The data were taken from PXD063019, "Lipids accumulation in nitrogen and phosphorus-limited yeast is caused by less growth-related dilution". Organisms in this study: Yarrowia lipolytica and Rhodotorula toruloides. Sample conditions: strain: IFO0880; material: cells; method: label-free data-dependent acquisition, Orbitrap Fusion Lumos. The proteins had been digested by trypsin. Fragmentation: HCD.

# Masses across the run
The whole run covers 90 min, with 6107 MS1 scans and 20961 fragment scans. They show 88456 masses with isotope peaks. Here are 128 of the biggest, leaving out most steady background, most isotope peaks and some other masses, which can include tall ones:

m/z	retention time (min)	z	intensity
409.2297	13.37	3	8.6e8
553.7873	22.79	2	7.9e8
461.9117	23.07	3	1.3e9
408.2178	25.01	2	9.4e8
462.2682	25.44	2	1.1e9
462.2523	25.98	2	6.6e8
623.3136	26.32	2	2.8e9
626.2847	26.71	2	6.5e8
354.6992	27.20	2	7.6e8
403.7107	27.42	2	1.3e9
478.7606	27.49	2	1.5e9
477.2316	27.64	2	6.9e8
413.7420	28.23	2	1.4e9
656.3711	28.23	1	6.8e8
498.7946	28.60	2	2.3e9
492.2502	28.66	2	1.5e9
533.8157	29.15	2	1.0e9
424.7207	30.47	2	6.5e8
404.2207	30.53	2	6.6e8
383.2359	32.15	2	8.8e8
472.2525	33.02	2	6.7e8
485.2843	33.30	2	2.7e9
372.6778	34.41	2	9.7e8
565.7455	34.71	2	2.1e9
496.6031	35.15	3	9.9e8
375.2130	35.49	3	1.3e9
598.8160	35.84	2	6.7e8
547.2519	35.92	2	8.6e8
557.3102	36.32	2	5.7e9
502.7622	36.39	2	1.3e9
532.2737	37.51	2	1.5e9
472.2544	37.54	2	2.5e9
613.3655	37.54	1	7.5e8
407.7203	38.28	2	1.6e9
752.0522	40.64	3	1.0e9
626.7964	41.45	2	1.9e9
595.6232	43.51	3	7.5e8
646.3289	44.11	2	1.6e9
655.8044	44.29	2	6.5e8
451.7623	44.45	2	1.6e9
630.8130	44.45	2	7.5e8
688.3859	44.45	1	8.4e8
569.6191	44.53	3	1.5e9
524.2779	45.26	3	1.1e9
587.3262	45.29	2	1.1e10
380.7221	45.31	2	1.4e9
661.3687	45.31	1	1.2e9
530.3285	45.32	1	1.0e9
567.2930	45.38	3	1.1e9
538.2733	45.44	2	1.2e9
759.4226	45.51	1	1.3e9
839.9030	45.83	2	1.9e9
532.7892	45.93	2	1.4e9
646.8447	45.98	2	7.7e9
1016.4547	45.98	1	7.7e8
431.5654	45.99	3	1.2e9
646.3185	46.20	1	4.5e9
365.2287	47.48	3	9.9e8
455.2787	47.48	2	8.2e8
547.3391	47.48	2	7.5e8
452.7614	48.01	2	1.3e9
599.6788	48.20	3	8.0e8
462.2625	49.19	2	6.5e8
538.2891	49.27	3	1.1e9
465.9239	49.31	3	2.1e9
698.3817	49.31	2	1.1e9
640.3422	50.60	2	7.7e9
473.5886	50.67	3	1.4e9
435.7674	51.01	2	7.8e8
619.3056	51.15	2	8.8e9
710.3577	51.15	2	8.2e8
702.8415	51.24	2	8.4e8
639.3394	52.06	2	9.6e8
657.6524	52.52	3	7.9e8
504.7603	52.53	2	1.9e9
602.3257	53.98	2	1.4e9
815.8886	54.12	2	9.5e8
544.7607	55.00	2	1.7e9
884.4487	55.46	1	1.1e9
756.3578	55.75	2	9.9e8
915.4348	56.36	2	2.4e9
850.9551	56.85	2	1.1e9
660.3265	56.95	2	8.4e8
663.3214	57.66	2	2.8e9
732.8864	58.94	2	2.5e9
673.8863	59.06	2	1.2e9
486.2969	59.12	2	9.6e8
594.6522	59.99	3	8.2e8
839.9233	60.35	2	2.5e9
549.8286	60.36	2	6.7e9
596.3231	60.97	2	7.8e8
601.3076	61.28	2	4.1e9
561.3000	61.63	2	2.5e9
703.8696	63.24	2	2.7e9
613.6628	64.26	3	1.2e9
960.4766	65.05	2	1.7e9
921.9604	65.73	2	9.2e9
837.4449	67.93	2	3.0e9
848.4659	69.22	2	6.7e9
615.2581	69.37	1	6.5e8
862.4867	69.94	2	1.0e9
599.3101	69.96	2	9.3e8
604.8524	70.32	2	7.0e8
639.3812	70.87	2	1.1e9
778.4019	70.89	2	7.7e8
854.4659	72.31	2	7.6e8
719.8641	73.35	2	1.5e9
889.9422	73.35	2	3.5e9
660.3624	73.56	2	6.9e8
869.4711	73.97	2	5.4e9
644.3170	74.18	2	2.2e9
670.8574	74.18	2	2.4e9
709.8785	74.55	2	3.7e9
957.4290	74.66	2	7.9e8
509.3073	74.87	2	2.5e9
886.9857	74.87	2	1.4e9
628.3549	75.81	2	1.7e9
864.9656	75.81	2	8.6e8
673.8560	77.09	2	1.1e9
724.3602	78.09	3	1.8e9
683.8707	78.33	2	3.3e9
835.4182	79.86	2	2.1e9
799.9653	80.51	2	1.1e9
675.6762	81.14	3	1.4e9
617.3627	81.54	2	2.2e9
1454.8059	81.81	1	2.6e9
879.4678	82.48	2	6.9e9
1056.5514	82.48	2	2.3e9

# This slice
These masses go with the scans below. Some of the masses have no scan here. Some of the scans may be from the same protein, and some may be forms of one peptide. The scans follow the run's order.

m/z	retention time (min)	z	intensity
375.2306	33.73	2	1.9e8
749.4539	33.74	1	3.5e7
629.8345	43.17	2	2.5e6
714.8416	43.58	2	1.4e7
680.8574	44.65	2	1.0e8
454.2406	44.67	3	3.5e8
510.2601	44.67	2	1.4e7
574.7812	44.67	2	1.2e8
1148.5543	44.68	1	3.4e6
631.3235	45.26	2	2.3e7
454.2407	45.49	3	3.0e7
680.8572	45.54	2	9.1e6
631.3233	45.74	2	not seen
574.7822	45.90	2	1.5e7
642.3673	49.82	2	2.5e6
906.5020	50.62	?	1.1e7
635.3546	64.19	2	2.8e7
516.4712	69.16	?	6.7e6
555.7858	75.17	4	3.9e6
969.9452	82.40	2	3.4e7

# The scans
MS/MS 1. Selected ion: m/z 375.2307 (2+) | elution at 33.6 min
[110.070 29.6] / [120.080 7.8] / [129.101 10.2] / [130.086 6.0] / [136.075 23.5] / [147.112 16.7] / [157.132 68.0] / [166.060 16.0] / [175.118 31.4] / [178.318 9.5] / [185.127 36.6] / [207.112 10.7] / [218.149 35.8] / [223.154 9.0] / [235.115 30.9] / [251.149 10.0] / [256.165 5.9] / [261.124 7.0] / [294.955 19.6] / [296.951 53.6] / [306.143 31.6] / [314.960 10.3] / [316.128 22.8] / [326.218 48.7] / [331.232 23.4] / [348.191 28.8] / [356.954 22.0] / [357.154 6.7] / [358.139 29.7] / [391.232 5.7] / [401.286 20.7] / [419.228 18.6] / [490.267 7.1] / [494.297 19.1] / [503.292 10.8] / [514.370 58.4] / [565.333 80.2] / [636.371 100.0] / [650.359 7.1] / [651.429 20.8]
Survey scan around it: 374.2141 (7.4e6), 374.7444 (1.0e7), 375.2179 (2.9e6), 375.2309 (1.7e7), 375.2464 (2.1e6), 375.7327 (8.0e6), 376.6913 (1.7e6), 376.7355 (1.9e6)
Proposed sequence: LAAYLAK (fairly confident, 95%)
From: 3-isopropylmalate dehydrogenase (FGENESH: predicted gene_5.120, A0A0K3CAD4)
Peak assignments: 129.101 [y1-18], 130.086 [y1-17], 136.075 [imm(Y)], 147.112 [y1], 157.132 [a2], 185.127 [b2], 218.149 [y2], 256.165 [b3], 306.143 [int(AAY)], 331.232 [y3], 348.191 [int(AYL)], 391.232 [a4], 419.228 [b4], 494.297 [y4], 565.333 [y5], 636.371 [y6]

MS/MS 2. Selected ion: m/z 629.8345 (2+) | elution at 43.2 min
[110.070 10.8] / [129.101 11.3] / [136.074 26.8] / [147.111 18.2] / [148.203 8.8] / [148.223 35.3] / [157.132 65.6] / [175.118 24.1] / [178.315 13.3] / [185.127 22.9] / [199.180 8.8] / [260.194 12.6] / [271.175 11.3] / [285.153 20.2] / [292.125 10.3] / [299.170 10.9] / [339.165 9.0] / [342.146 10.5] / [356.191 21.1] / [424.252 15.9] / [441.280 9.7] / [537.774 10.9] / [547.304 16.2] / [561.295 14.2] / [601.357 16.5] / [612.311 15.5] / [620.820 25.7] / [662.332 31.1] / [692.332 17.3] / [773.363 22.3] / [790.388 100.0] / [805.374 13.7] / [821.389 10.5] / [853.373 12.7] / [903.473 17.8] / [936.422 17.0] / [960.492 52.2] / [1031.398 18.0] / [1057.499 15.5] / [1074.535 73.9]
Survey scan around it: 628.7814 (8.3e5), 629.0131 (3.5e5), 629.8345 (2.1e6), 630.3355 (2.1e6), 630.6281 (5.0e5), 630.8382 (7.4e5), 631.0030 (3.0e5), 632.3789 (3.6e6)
Proposed sequence: ALNGIQDASEIK (confident, 99%)
From: Pyruvate dehydrogenase X component (Rt10032_c24g6707, A0A511KQN4)
Peak assignments: 129.101 [y1-18], 147.111 [y1], 157.132 [a2], 185.127 [b2], 260.194 [y2], 271.175 [a3], 285.153 [int(LNG)], 299.170 [b3], 339.165 [b4-17], 356.191 [b4], 537.774 [y10(2+)], 547.304 [y5], 620.820 [precursor-18(2+)], 662.332 [y6], 773.363 [y7-17], 790.388 [y7], 903.473 [y8], 960.492 [y9], 1057.499 [y10-17], 1074.535 [y10]

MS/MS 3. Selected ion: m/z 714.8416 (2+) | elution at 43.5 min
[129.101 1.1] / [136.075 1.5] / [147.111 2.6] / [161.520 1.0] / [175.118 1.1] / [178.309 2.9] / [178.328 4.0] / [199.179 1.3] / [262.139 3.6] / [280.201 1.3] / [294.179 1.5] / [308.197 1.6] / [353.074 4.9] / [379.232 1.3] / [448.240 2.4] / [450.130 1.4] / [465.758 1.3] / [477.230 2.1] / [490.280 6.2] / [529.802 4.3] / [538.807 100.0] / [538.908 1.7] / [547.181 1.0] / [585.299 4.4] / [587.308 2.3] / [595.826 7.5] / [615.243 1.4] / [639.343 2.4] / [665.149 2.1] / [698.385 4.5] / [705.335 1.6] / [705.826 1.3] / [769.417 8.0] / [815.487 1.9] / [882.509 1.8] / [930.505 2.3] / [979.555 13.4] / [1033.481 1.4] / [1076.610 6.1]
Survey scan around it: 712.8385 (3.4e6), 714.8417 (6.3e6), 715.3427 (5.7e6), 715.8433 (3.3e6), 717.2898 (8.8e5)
Proposed sequence: C(+47.98)SNPPLAIHSVDK (fairly confident, 90%)
From: 3-isopropylmalate dehydrogenase (FGENESH: predicted gene_5.120, A0A0K3CAD4)
Peak assignments: 129.101 [y1-18], 147.111 [y1], 262.139 [y2], 308.197 [int(PPL)], 353.074 [b3], 379.232 [int(PPLA)], 448.240 [y4], 450.130 [b4], 490.280 [y9(2+)], 529.802 [y10-18(2+)], 538.807 [y10(2+)], 547.181 [b5], 585.299 [y5], 587.308 [y11-17(2+)], 595.826 [y11(2+)], 639.343 [y12(2+)], 698.385 [y6], 705.826 [precursor-18(2+)], 769.417 [y7], 882.509 [y8], 979.555 [y9], 1076.610 [y10]

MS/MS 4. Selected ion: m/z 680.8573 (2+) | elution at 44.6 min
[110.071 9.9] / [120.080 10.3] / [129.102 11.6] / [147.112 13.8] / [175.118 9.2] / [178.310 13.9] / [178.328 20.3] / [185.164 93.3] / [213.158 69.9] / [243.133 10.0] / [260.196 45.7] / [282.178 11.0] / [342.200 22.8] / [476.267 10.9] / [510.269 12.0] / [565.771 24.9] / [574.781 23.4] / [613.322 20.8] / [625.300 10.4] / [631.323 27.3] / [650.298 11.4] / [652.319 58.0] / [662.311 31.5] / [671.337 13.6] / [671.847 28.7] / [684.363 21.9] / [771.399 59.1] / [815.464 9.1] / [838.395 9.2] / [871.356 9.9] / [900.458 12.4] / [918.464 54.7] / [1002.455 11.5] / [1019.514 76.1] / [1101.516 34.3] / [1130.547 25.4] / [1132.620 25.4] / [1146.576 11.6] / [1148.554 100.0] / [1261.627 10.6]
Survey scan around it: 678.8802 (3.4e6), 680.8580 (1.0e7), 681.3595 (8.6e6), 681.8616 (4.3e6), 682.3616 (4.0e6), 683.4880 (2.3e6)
Proposed sequence: VLETFSAHTDLK (confident, 99%)
From: 3-isopropylmalate dehydrogenase (FGENESH: predicted gene_5.120, A0A0K3CAD4)
Peak assignments: 110.071 [imm(H)], 120.080 [imm(F)], 129.102 [y1-18], 147.112 [y1], 185.164 [a2], 213.158 [b2], 243.133 [int(LE)], 260.196 [y2], 342.200 [b3], 476.267 [y4], 565.771 [y10-18(2+)], 574.781 [y10(2+)], 613.322 [y5], 631.323 [y11(2+)], 671.847 [precursor-18(2+)], 684.363 [y6], 771.399 [y7], 900.458 [y8-18], 918.464 [y8], 1019.514 [y9], 1101.516 [b10], 1130.547 [y10-18], 1148.554 [y10], 1261.627 [y11]

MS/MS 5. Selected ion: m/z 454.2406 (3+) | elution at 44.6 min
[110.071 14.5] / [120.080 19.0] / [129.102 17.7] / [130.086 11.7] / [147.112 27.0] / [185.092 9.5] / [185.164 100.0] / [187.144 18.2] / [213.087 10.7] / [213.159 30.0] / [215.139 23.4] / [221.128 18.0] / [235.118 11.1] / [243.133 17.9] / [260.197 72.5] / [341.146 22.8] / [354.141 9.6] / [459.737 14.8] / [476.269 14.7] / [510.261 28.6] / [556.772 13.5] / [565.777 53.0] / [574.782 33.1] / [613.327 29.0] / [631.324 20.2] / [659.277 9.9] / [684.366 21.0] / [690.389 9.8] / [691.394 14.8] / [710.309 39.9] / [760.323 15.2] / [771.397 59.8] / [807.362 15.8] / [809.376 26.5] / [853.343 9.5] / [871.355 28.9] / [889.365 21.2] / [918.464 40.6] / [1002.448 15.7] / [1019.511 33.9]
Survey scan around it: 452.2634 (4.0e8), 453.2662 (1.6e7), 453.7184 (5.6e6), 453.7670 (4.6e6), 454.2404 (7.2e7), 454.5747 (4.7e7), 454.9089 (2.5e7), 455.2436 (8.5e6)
Same neutral mass as scan 4, at another charge and at about the same time. Shared peaks include that scan's y4, y5, y6, y7, y8, y9, y10(2+) and y11(2+).
Proposed sequence: VLETFSAHTDLK (confident, 99%)
From: 3-isopropylmalate dehydrogenase (FGENESH: predicted gene_5.120, A0A0K3CAD4)
Peak assignments: 110.071 [imm(H)], 120.080 [imm(F)], 129.102 [y1-18], 130.086 [y1-17], 147.112 [y1], 185.164 [a2], 213.159 [b2], 215.139 [int(LE-28)], 243.133 [int(LE)], 260.197 [y2], 354.141 [int(HTD)], 459.737 [y8(2+)], 476.269 [y4], 510.261 [y9(2+)], 565.777 [y10-18(2+)], 574.782 [y10(2+)], 613.327 [y5], 631.324 [y11(2+)], 684.366 [y6], 771.397 [y7], 918.464 [y8], 1019.511 [y9]

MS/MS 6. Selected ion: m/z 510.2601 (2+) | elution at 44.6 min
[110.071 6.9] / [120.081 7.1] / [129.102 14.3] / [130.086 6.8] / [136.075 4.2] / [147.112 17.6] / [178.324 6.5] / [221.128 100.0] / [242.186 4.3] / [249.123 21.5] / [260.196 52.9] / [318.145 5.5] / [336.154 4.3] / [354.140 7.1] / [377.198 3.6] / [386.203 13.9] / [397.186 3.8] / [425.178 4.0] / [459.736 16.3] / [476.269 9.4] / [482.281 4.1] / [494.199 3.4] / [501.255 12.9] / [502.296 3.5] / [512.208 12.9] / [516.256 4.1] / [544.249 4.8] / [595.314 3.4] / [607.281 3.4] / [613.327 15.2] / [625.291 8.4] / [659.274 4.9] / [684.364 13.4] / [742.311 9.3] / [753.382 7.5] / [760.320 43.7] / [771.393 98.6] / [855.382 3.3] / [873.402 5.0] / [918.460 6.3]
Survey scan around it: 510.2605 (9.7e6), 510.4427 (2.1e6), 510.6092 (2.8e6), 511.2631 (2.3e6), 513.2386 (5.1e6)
Against scan 5, this peptide measures about 341.19 Da lighter. The two peak together, so the shorter may have broken off the longer in the ion source. Shared peaks include that scan's y1, y2, y4, y5, y6, y7, y8 and y8(2+).
Proposed sequence: TFSAHTDLK (confident, 99%)
From: 3-isopropylmalate dehydrogenase (FGENESH: predicted gene_5.120, A0A0K3CAD4)
Peak assignments: 110.071 [imm(H)], 120.081 [imm(F)], 129.102 [y1-18], 130.086 [y1-17], 147.112 [y1], 221.128 [a2], 242.186 [y2-18], 249.123 [b2], 260.196 [y2], 318.145 [b3-18], 336.154 [b3], 354.140 [int(HTD)], 377.198 [y7-18(2+)], 386.203 [y7(2+)], 425.178 [int(AHTD)], 459.736 [y8(2+)], 476.269 [y4], 501.255 [precursor-18(2+)], 516.256 [a5], 544.249 [b5], 595.314 [y5-18], 613.327 [y5], 684.364 [y6], 742.311 [b7-18], 753.382 [y7-18], 760.320 [b7], 771.393 [y7], 873.402 [b8], 918.460 [y8]

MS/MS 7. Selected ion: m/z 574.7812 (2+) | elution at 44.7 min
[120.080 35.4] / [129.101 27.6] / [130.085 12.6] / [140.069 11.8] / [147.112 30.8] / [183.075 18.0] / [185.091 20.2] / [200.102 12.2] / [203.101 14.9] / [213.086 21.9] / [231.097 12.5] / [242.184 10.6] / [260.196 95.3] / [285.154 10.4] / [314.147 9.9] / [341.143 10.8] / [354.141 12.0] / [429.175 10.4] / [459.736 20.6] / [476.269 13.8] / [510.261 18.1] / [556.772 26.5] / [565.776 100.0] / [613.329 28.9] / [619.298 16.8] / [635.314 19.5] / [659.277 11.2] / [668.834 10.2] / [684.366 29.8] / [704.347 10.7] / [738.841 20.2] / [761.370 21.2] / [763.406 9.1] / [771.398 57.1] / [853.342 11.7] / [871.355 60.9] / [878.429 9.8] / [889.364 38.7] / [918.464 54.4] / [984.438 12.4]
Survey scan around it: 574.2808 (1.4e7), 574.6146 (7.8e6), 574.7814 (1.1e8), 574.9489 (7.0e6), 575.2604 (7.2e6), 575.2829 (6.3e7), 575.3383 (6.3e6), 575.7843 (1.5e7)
Against scan 6, the neutral mass is about 129.04 Da heavier. The two peak together, so the shorter may have broken off the longer in the ion source. Recurring here: scan 6's y1, y2, y4, y5, y6, y7, y8 and y8(2+). Shifted by that mass: that scan's b7 to 889.364 (b8 here).
Proposed sequence: ETFSAHTDLK (confident, 99%)
From: 3-isopropylmalate dehydrogenase (FGENESH: predicted gene_5.120, A0A0K3CAD4)
Peak assignments: 120.080 [imm(F)], 129.101 [y1-18], 130.085 [y1-17], 147.112 [y1], 203.101 [a2], 213.086 [b2-18], 231.097 [b2], 242.184 [y2-18], 260.196 [y2], 354.141 [int(HTD)], 459.736 [y8(2+)], 476.269 [y4], 510.261 [y9(2+)], 565.776 [precursor-18(2+)], 613.329 [y5], 684.366 [y6], 771.398 [y7], 871.355 [b8-18], 889.364 [b8], 918.464 [y8], 984.438 [b9-18]

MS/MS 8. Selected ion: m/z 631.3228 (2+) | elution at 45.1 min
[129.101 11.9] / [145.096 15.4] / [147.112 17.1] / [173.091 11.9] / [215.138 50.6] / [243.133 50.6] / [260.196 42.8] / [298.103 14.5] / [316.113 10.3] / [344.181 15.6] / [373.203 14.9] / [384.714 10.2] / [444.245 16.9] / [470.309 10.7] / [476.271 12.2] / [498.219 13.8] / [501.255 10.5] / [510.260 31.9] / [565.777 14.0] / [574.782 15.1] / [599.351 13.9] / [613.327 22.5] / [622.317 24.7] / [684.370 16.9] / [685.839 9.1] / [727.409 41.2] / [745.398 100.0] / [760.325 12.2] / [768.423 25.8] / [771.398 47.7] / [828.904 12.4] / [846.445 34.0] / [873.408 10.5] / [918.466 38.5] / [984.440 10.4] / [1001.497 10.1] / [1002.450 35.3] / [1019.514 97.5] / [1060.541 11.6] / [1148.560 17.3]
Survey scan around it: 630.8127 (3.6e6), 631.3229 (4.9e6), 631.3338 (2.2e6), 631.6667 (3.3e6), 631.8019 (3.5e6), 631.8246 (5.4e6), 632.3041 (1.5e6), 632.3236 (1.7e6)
Relative to scan 5, this peptide measures about 99.07 Da lighter. Shared peaks include that scan's y4, y5, y6, y7, y8, y9, y9(2+) and y10(2+).
Proposed sequence: LETFSAHTDLK (confident, 99%)
From: 3-isopropylmalate dehydrogenase (FGENESH: predicted gene_5.120, A0A0K3CAD4)
Peak assignments: 129.101 [y1-18], 147.112 [y1], 215.138 [a2], 243.133 [b2], 260.196 [y2], 344.181 [b3], 476.271 [y4], 501.255 [y9-18(2+)], 510.260 [y9(2+)], 565.777 [y10-18(2+)], 574.782 [y10(2+)], 613.327 [y5], 622.317 [precursor-18(2+)], 684.370 [y6], 771.398 [y7], 918.466 [y8], 984.440 [b9-18], 1001.497 [y9-18], 1002.450 [b9], 1019.514 [y9], 1148.560 [y10]

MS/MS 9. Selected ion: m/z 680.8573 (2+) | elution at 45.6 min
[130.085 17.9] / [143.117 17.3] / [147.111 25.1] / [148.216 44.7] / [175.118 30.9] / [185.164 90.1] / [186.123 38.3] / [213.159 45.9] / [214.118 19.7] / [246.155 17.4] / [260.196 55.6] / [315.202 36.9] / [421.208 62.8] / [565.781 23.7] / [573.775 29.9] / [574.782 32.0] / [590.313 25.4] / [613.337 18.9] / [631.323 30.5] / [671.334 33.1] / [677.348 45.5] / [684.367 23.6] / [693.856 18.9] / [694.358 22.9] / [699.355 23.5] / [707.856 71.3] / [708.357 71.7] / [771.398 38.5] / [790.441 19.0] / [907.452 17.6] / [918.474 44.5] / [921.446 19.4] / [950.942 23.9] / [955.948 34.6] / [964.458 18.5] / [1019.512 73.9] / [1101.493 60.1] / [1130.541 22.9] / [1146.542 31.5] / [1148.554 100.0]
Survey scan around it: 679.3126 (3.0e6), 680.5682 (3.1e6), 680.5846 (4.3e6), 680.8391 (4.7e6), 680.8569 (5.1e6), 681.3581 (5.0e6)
The same precursor as scan 4. Shared peaks include that scan's y2, y6, y7, y8, y9, y10, y10(2+) and y11(2+).
Proposed sequence: VLETFSAHTDLK (confident, 99%)
From: 3-isopropylmalate dehydrogenase (FGENESH: predicted gene_5.120, A0A0K3CAD4)
Peak assignments: 130.085 [y1-17], 147.111 [y1], 185.164 [a2], 213.159 [b2], 260.196 [y2], 565.781 [y10-18(2+)], 574.782 [y10(2+)], 590.313 [b5], 631.323 [y11(2+)], 677.348 [b6], 684.367 [y6], 771.398 [y7], 918.474 [y8], 1019.512 [y9], 1130.541 [y10-18], 1148.554 [y10]

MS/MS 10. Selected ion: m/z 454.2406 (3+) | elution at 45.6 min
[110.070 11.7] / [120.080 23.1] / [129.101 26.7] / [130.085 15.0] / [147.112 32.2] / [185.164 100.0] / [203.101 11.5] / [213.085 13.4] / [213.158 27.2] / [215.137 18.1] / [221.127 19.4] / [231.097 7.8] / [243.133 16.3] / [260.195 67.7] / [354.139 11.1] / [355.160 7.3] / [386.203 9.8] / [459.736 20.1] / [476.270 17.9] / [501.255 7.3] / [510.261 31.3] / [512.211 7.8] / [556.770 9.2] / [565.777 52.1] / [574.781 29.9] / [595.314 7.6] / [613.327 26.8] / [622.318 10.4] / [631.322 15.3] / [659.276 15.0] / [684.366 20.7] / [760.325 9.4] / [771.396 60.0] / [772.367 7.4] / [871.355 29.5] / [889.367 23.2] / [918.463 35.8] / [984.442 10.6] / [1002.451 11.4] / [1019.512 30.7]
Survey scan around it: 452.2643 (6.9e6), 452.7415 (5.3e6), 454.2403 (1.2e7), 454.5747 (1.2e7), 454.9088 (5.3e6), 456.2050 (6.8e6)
Same precursor as scan 5. The peaks in common include that scan's y6, y7, y8, y8(2+), y9, y9(2+), y10(2+) and y11(2+).
Proposed sequence: VLETFSAHTDLK (confident, 99%)
From: 3-isopropylmalate dehydrogenase (FGENESH: predicted gene_5.120, A0A0K3CAD4)
Peak assignments: 110.070 [imm(H)], 120.080 [imm(F)], 129.101 [y1-18], 130.085 [y1-17], 147.112 [y1], 185.164 [a2], 203.101 [int(ET-28)], 213.085 [int(ET-18)], 213.158 [b2], 215.137 [int(LE-28)], 231.097 [int(ET)], 243.133 [int(LE)], 260.195 [y2], 354.139 [int(HTD)], 386.203 [y7(2+)], 459.736 [y8(2+)], 476.270 [y4], 501.255 [y9-18(2+)], 510.261 [y9(2+)], 565.777 [y10-18(2+)], 574.781 [y10(2+)], 595.314 [y5-18], 613.327 [y5], 622.318 [y11-18(2+)], 631.322 [y11(2+)], 684.366 [y6], 771.396 [y7], 918.463 [y8], 1019.512 [y9]

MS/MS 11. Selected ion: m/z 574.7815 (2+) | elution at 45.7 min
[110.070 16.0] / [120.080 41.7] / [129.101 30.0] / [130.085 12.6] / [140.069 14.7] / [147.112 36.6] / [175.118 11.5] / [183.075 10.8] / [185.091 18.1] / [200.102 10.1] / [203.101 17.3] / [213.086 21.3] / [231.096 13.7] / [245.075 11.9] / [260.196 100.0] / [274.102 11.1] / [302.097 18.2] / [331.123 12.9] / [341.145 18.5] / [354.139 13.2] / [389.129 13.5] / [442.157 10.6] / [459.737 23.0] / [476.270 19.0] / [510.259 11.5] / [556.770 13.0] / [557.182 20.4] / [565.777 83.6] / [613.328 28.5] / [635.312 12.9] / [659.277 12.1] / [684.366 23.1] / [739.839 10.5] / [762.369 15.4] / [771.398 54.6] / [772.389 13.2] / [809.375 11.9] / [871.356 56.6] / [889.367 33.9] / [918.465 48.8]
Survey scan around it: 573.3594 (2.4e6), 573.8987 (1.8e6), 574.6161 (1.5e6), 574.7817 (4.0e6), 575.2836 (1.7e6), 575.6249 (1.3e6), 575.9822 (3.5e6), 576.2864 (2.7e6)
Same precursor as scan 7. Recurring here: scan 7's y2, y4, y5, y6, y7, y8, y8(2+) and y9(2+).
Proposed sequence: ETFSAHTDLK (confident, 99%)
From: 3-isopropylmalate dehydrogenase (FGENESH: predicted gene_5.120, A0A0K3CAD4)
Peak assignments: 110.070 [imm(H)], 120.080 [imm(F)], 129.101 [y1-18], 130.085 [y1-17], 147.112 [y1], 203.101 [a2], 213.086 [b2-18], 231.096 [b2], 260.196 [y2], 354.139 [int(HTD)], 459.737 [y8(2+)], 476.270 [y4], 510.259 [y9(2+)], 565.777 [precursor-18(2+)], 613.328 [y5], 684.366 [y6], 771.398 [y7], 871.356 [b8-18], 889.367 [b8], 918.465 [y8]

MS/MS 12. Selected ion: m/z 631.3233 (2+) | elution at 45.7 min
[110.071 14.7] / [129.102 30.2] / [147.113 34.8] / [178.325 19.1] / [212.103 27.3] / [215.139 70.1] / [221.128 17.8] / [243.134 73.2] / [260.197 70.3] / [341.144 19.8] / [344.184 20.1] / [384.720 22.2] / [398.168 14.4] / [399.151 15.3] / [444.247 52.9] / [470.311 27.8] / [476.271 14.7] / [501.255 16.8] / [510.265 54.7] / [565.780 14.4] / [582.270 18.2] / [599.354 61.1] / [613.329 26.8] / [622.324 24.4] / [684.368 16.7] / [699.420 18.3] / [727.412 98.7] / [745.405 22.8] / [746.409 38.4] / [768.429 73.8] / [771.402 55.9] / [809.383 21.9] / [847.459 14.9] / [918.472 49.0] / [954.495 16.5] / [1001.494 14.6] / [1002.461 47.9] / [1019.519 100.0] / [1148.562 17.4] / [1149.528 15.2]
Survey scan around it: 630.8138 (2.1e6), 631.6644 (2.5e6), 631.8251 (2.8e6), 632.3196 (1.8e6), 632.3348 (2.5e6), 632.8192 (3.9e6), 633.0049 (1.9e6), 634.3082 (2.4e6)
Same precursor as scan 8. Recurring here: scan 8's y4, y5, y6, y7, y8, y9, y9(2+) and y10.
Proposed sequence: LETFSAHTDLK (confident, 99%)
From: 3-isopropylmalate dehydrogenase (FGENESH: predicted gene_5.120, A0A0K3CAD4)
Peak assignments: 110.071 [imm(H)], 129.102 [y1-18], 147.113 [y1], 215.139 [a2], 243.134 [b2], 260.197 [y2], 344.184 [b3], 476.271 [y4], 501.255 [y9-18(2+)], 510.265 [y9(2+)], 565.780 [y10-18(2+)], 613.329 [y5], 622.324 [precursor-18(2+)], 684.368 [y6], 771.402 [y7], 918.472 [y8], 1001.494 [y9-18], 1002.461 [b9], 1019.519 [y9], 1148.562 [y10]

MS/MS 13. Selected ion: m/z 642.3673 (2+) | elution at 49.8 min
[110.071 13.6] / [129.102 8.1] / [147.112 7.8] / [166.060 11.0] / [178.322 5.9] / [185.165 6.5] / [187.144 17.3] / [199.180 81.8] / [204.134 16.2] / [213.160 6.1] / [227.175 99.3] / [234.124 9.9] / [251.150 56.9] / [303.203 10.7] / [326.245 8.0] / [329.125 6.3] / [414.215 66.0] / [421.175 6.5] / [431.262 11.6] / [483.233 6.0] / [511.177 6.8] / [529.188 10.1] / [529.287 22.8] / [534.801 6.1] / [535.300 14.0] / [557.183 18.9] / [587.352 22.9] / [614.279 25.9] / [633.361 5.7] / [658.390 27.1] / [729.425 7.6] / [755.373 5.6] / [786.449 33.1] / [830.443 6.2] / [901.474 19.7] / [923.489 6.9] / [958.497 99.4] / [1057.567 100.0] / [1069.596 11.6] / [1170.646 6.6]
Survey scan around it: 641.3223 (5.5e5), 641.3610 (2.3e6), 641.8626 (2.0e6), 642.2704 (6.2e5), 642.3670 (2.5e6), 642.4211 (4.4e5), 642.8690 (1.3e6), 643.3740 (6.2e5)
Proposed sequence: ILVGDGAAGVQVGK (confident, 99%)
From: Pyruvate dehydrogenase X component (Rt10032_c24g6707, A0A511KQN4)
Peak assignments: 129.102 [y1-18], 147.112 [y1], 185.165 [int(LV-28)], 199.180 [a2], 204.134 [y2], 213.160 [int(LV)], 227.175 [b2], 303.203 [y3], 326.245 [b3], 431.262 [y4], 529.287 [y12(2+)], 587.352 [y6], 633.361 [precursor-18(2+)], 658.390 [y7], 729.425 [y8], 786.449 [y9], 901.474 [y10], 958.497 [y11], 1057.567 [y12], 1170.646 [y13]

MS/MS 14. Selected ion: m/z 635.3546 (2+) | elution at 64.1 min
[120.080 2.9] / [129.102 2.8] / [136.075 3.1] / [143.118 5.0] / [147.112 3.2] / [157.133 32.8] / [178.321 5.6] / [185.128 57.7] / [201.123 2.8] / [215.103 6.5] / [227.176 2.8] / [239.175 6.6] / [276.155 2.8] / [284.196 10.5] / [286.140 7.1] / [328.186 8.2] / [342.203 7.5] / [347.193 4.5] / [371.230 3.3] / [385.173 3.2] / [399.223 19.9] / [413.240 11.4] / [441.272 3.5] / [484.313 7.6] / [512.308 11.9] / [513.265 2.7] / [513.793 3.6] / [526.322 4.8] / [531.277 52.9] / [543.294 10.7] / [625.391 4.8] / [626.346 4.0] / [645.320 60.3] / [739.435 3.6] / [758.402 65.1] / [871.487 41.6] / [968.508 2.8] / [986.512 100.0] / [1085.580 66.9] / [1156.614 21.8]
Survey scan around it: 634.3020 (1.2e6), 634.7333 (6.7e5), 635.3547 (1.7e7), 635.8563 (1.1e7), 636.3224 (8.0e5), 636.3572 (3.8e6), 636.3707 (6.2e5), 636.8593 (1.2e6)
Proposed sequence: LAVDLLNPSAEK (confident, 99%)
From: 40S ribosomal protein S27 (AAT19DRAFT_14937, A0A2T0A997)
Peak assignments: 129.102 [y1-18], 147.112 [y1], 157.133 [a2], 185.128 [b2], 215.103 [int(VD)], 227.176 [int(LL)], 276.155 [y2], 284.196 [b3], 286.140 [int(AVD)], 328.186 [int(VDL)], 342.203 [int(DLL)], 347.193 [y3], 371.230 [a4], 385.173 [int(PSAE)], 399.223 [b4], 441.272 [int(VDLL)], 484.313 [a5], 512.308 [b5], 513.265 [y5-18], 531.277 [y5], 543.294 [y10(2+)], 625.391 [b6], 626.346 [precursor-18(2+)], 645.320 [y6], 739.435 [b7], 758.402 [y7], 871.487 [y8], 968.508 [y9-18], 986.512 [y9], 1085.580 [y10], 1156.614 [y11]

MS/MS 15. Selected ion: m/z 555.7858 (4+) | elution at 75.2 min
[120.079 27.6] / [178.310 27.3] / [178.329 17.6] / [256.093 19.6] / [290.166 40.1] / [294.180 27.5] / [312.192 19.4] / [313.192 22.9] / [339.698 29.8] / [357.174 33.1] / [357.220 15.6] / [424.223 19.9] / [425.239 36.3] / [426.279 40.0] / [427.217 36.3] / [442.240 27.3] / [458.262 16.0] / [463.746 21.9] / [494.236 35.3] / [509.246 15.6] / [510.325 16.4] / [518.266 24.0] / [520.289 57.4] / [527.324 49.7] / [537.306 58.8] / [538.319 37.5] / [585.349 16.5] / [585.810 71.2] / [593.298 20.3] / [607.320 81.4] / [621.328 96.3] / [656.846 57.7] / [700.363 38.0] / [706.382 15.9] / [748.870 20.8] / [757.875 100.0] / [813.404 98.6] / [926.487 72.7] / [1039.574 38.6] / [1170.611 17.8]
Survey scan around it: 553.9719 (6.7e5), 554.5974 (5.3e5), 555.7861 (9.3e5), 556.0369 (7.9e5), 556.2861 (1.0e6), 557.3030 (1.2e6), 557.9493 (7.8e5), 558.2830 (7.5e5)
Proposed sequence: LDHQLVDSAAMLIC(+125.05)ANPRK (confident, 99%)
From: 3-isopropylmalate dehydrogenase (FGENESH: predicted gene_5.120, A0A0K3CAD4)
Peak assignments: 463.746 [y7(2+)], 494.236 [b4], 520.289 [y8(2+)], 585.349 [y5], 585.810 [y9(2+)], 607.320 [b5], 621.328 [y10(2+)], 656.846 [y11(2+)], 700.363 [y12(2+)], 706.382 [b6], 748.870 [y13-18(2+)], 757.875 [y13(2+)], 813.404 [y6], 926.487 [y7], 1039.574 [y8], 1170.611 [y9]

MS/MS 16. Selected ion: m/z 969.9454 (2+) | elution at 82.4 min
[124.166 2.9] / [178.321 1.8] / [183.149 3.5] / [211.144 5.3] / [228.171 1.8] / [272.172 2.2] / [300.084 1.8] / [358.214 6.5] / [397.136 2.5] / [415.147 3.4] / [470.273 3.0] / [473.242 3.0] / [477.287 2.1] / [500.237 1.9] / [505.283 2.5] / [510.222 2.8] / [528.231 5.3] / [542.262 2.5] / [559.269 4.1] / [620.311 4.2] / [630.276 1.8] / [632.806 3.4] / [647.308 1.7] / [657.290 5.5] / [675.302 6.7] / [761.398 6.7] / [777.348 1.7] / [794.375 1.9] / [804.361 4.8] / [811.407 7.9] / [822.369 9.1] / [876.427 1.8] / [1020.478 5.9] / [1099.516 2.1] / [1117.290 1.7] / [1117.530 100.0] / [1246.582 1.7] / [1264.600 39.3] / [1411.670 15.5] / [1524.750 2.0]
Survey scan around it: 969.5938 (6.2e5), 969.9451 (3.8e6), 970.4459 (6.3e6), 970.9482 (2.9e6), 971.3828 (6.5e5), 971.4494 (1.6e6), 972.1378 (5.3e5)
Proposed sequence: DDSPLFFPGSDFGSPTPR (confident, 99%)
From: DNA helicase (RHTO0S_26e01090g, A0A061BJ34)
Peak assignments: 183.149 [int(PL-28)], 211.144 [int(PL)], 272.172 [y2], 300.084 [b3-18], 358.214 [int(PLF)], 397.136 [b4-18], 415.147 [b4], 470.273 [y4], 500.237 [a5], 505.283 [int(PLFF)], 510.222 [b5-18], 528.231 [b5], 559.269 [y11(2+)], 632.806 [y12(2+)], 647.308 [a6], 657.290 [b6-18], 675.302 [b6], 761.398 [y7], 794.375 [a7], 804.361 [b7-18], 811.407 [y15(2+)], 822.369 [b7], 876.427 [y8], 1020.478 [y10], 1099.516 [y11-18], 1117.530 [y11], 1246.582 [y12-18], 1264.600 [y12], 1411.670 [y13], 1524.750 [y14]

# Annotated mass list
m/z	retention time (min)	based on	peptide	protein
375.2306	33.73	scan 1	LAAYLAK	3-isopropylmalate dehydrogenase (A0A0K3CAD4)
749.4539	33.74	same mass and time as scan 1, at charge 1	LAAYLAK	3-isopropylmalate dehydrogenase (A0A0K3CAD4)
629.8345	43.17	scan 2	ALNGIQDASEIK	Pyruvate dehydrogenase X component (A0A511KQN4)
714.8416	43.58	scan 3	C(+47.98)SNPPLAIHSVDK	3-isopropylmalate dehydrogenase (A0A0K3CAD4)
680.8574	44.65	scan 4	VLETFSAHTDLK	3-isopropylmalate dehydrogenase (A0A0K3CAD4)
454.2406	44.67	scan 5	VLETFSAHTDLK	3-isopropylmalate dehydrogenase (A0A0K3CAD4)
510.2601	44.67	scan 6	TFSAHTDLK	3-isopropylmalate dehydrogenase (A0A0K3CAD4)
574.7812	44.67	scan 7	ETFSAHTDLK	3-isopropylmalate dehydrogenase (A0A0K3CAD4)
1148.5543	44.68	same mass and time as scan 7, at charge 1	ETFSAHTDLK	3-isopropylmalate dehydrogenase (A0A0K3CAD4)
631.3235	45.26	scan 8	LETFSAHTDLK	3-isopropylmalate dehydrogenase (A0A0K3CAD4)
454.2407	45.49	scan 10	VLETFSAHTDLK	3-isopropylmalate dehydrogenase (A0A0K3CAD4)
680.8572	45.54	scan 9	VLETFSAHTDLK	3-isopropylmalate dehydrogenase (A0A0K3CAD4)
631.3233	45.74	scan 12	LETFSAHTDLK	3-isopropylmalate dehydrogenase (A0A0K3CAD4)
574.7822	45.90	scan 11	ETFSAHTDLK	3-isopropylmalate dehydrogenase (A0A0K3CAD4)
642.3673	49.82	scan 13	ILVGDGAAGVQVGK	Pyruvate dehydrogenase X component (A0A511KQN4)
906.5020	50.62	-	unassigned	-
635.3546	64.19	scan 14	LAVDLLNPSAEK	40S ribosomal protein S27 (A0A2T0A997)
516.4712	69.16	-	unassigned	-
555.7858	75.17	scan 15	LDHQLVDSAAMLIC(+125.05)ANPRK	3-isopropylmalate dehydrogenase (A0A0K3CAD4)
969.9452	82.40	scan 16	DDSPLFFPGSDFGSPTPR	DNA helicase (A0A061BJ34)

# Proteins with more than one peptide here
- Scans 1, 3, 4, 5, 6, 7, 8, 9, 10, 11, 12 and 15: 7 peptides of 3-isopropylmalate dehydrogenase (FGENESH: predicted gene_5.120, A0A0K3CAD4). These scans cover residues 24-35, 177-196 and 223-241 of its 378 residues.
- Scans 2 and 13: 2 peptides of Pyruvate dehydrogenase X component (Rt10032_c24g6707, A0A511KQN4). These scans cover residues 92-105 and 184-195 of its 325 residues.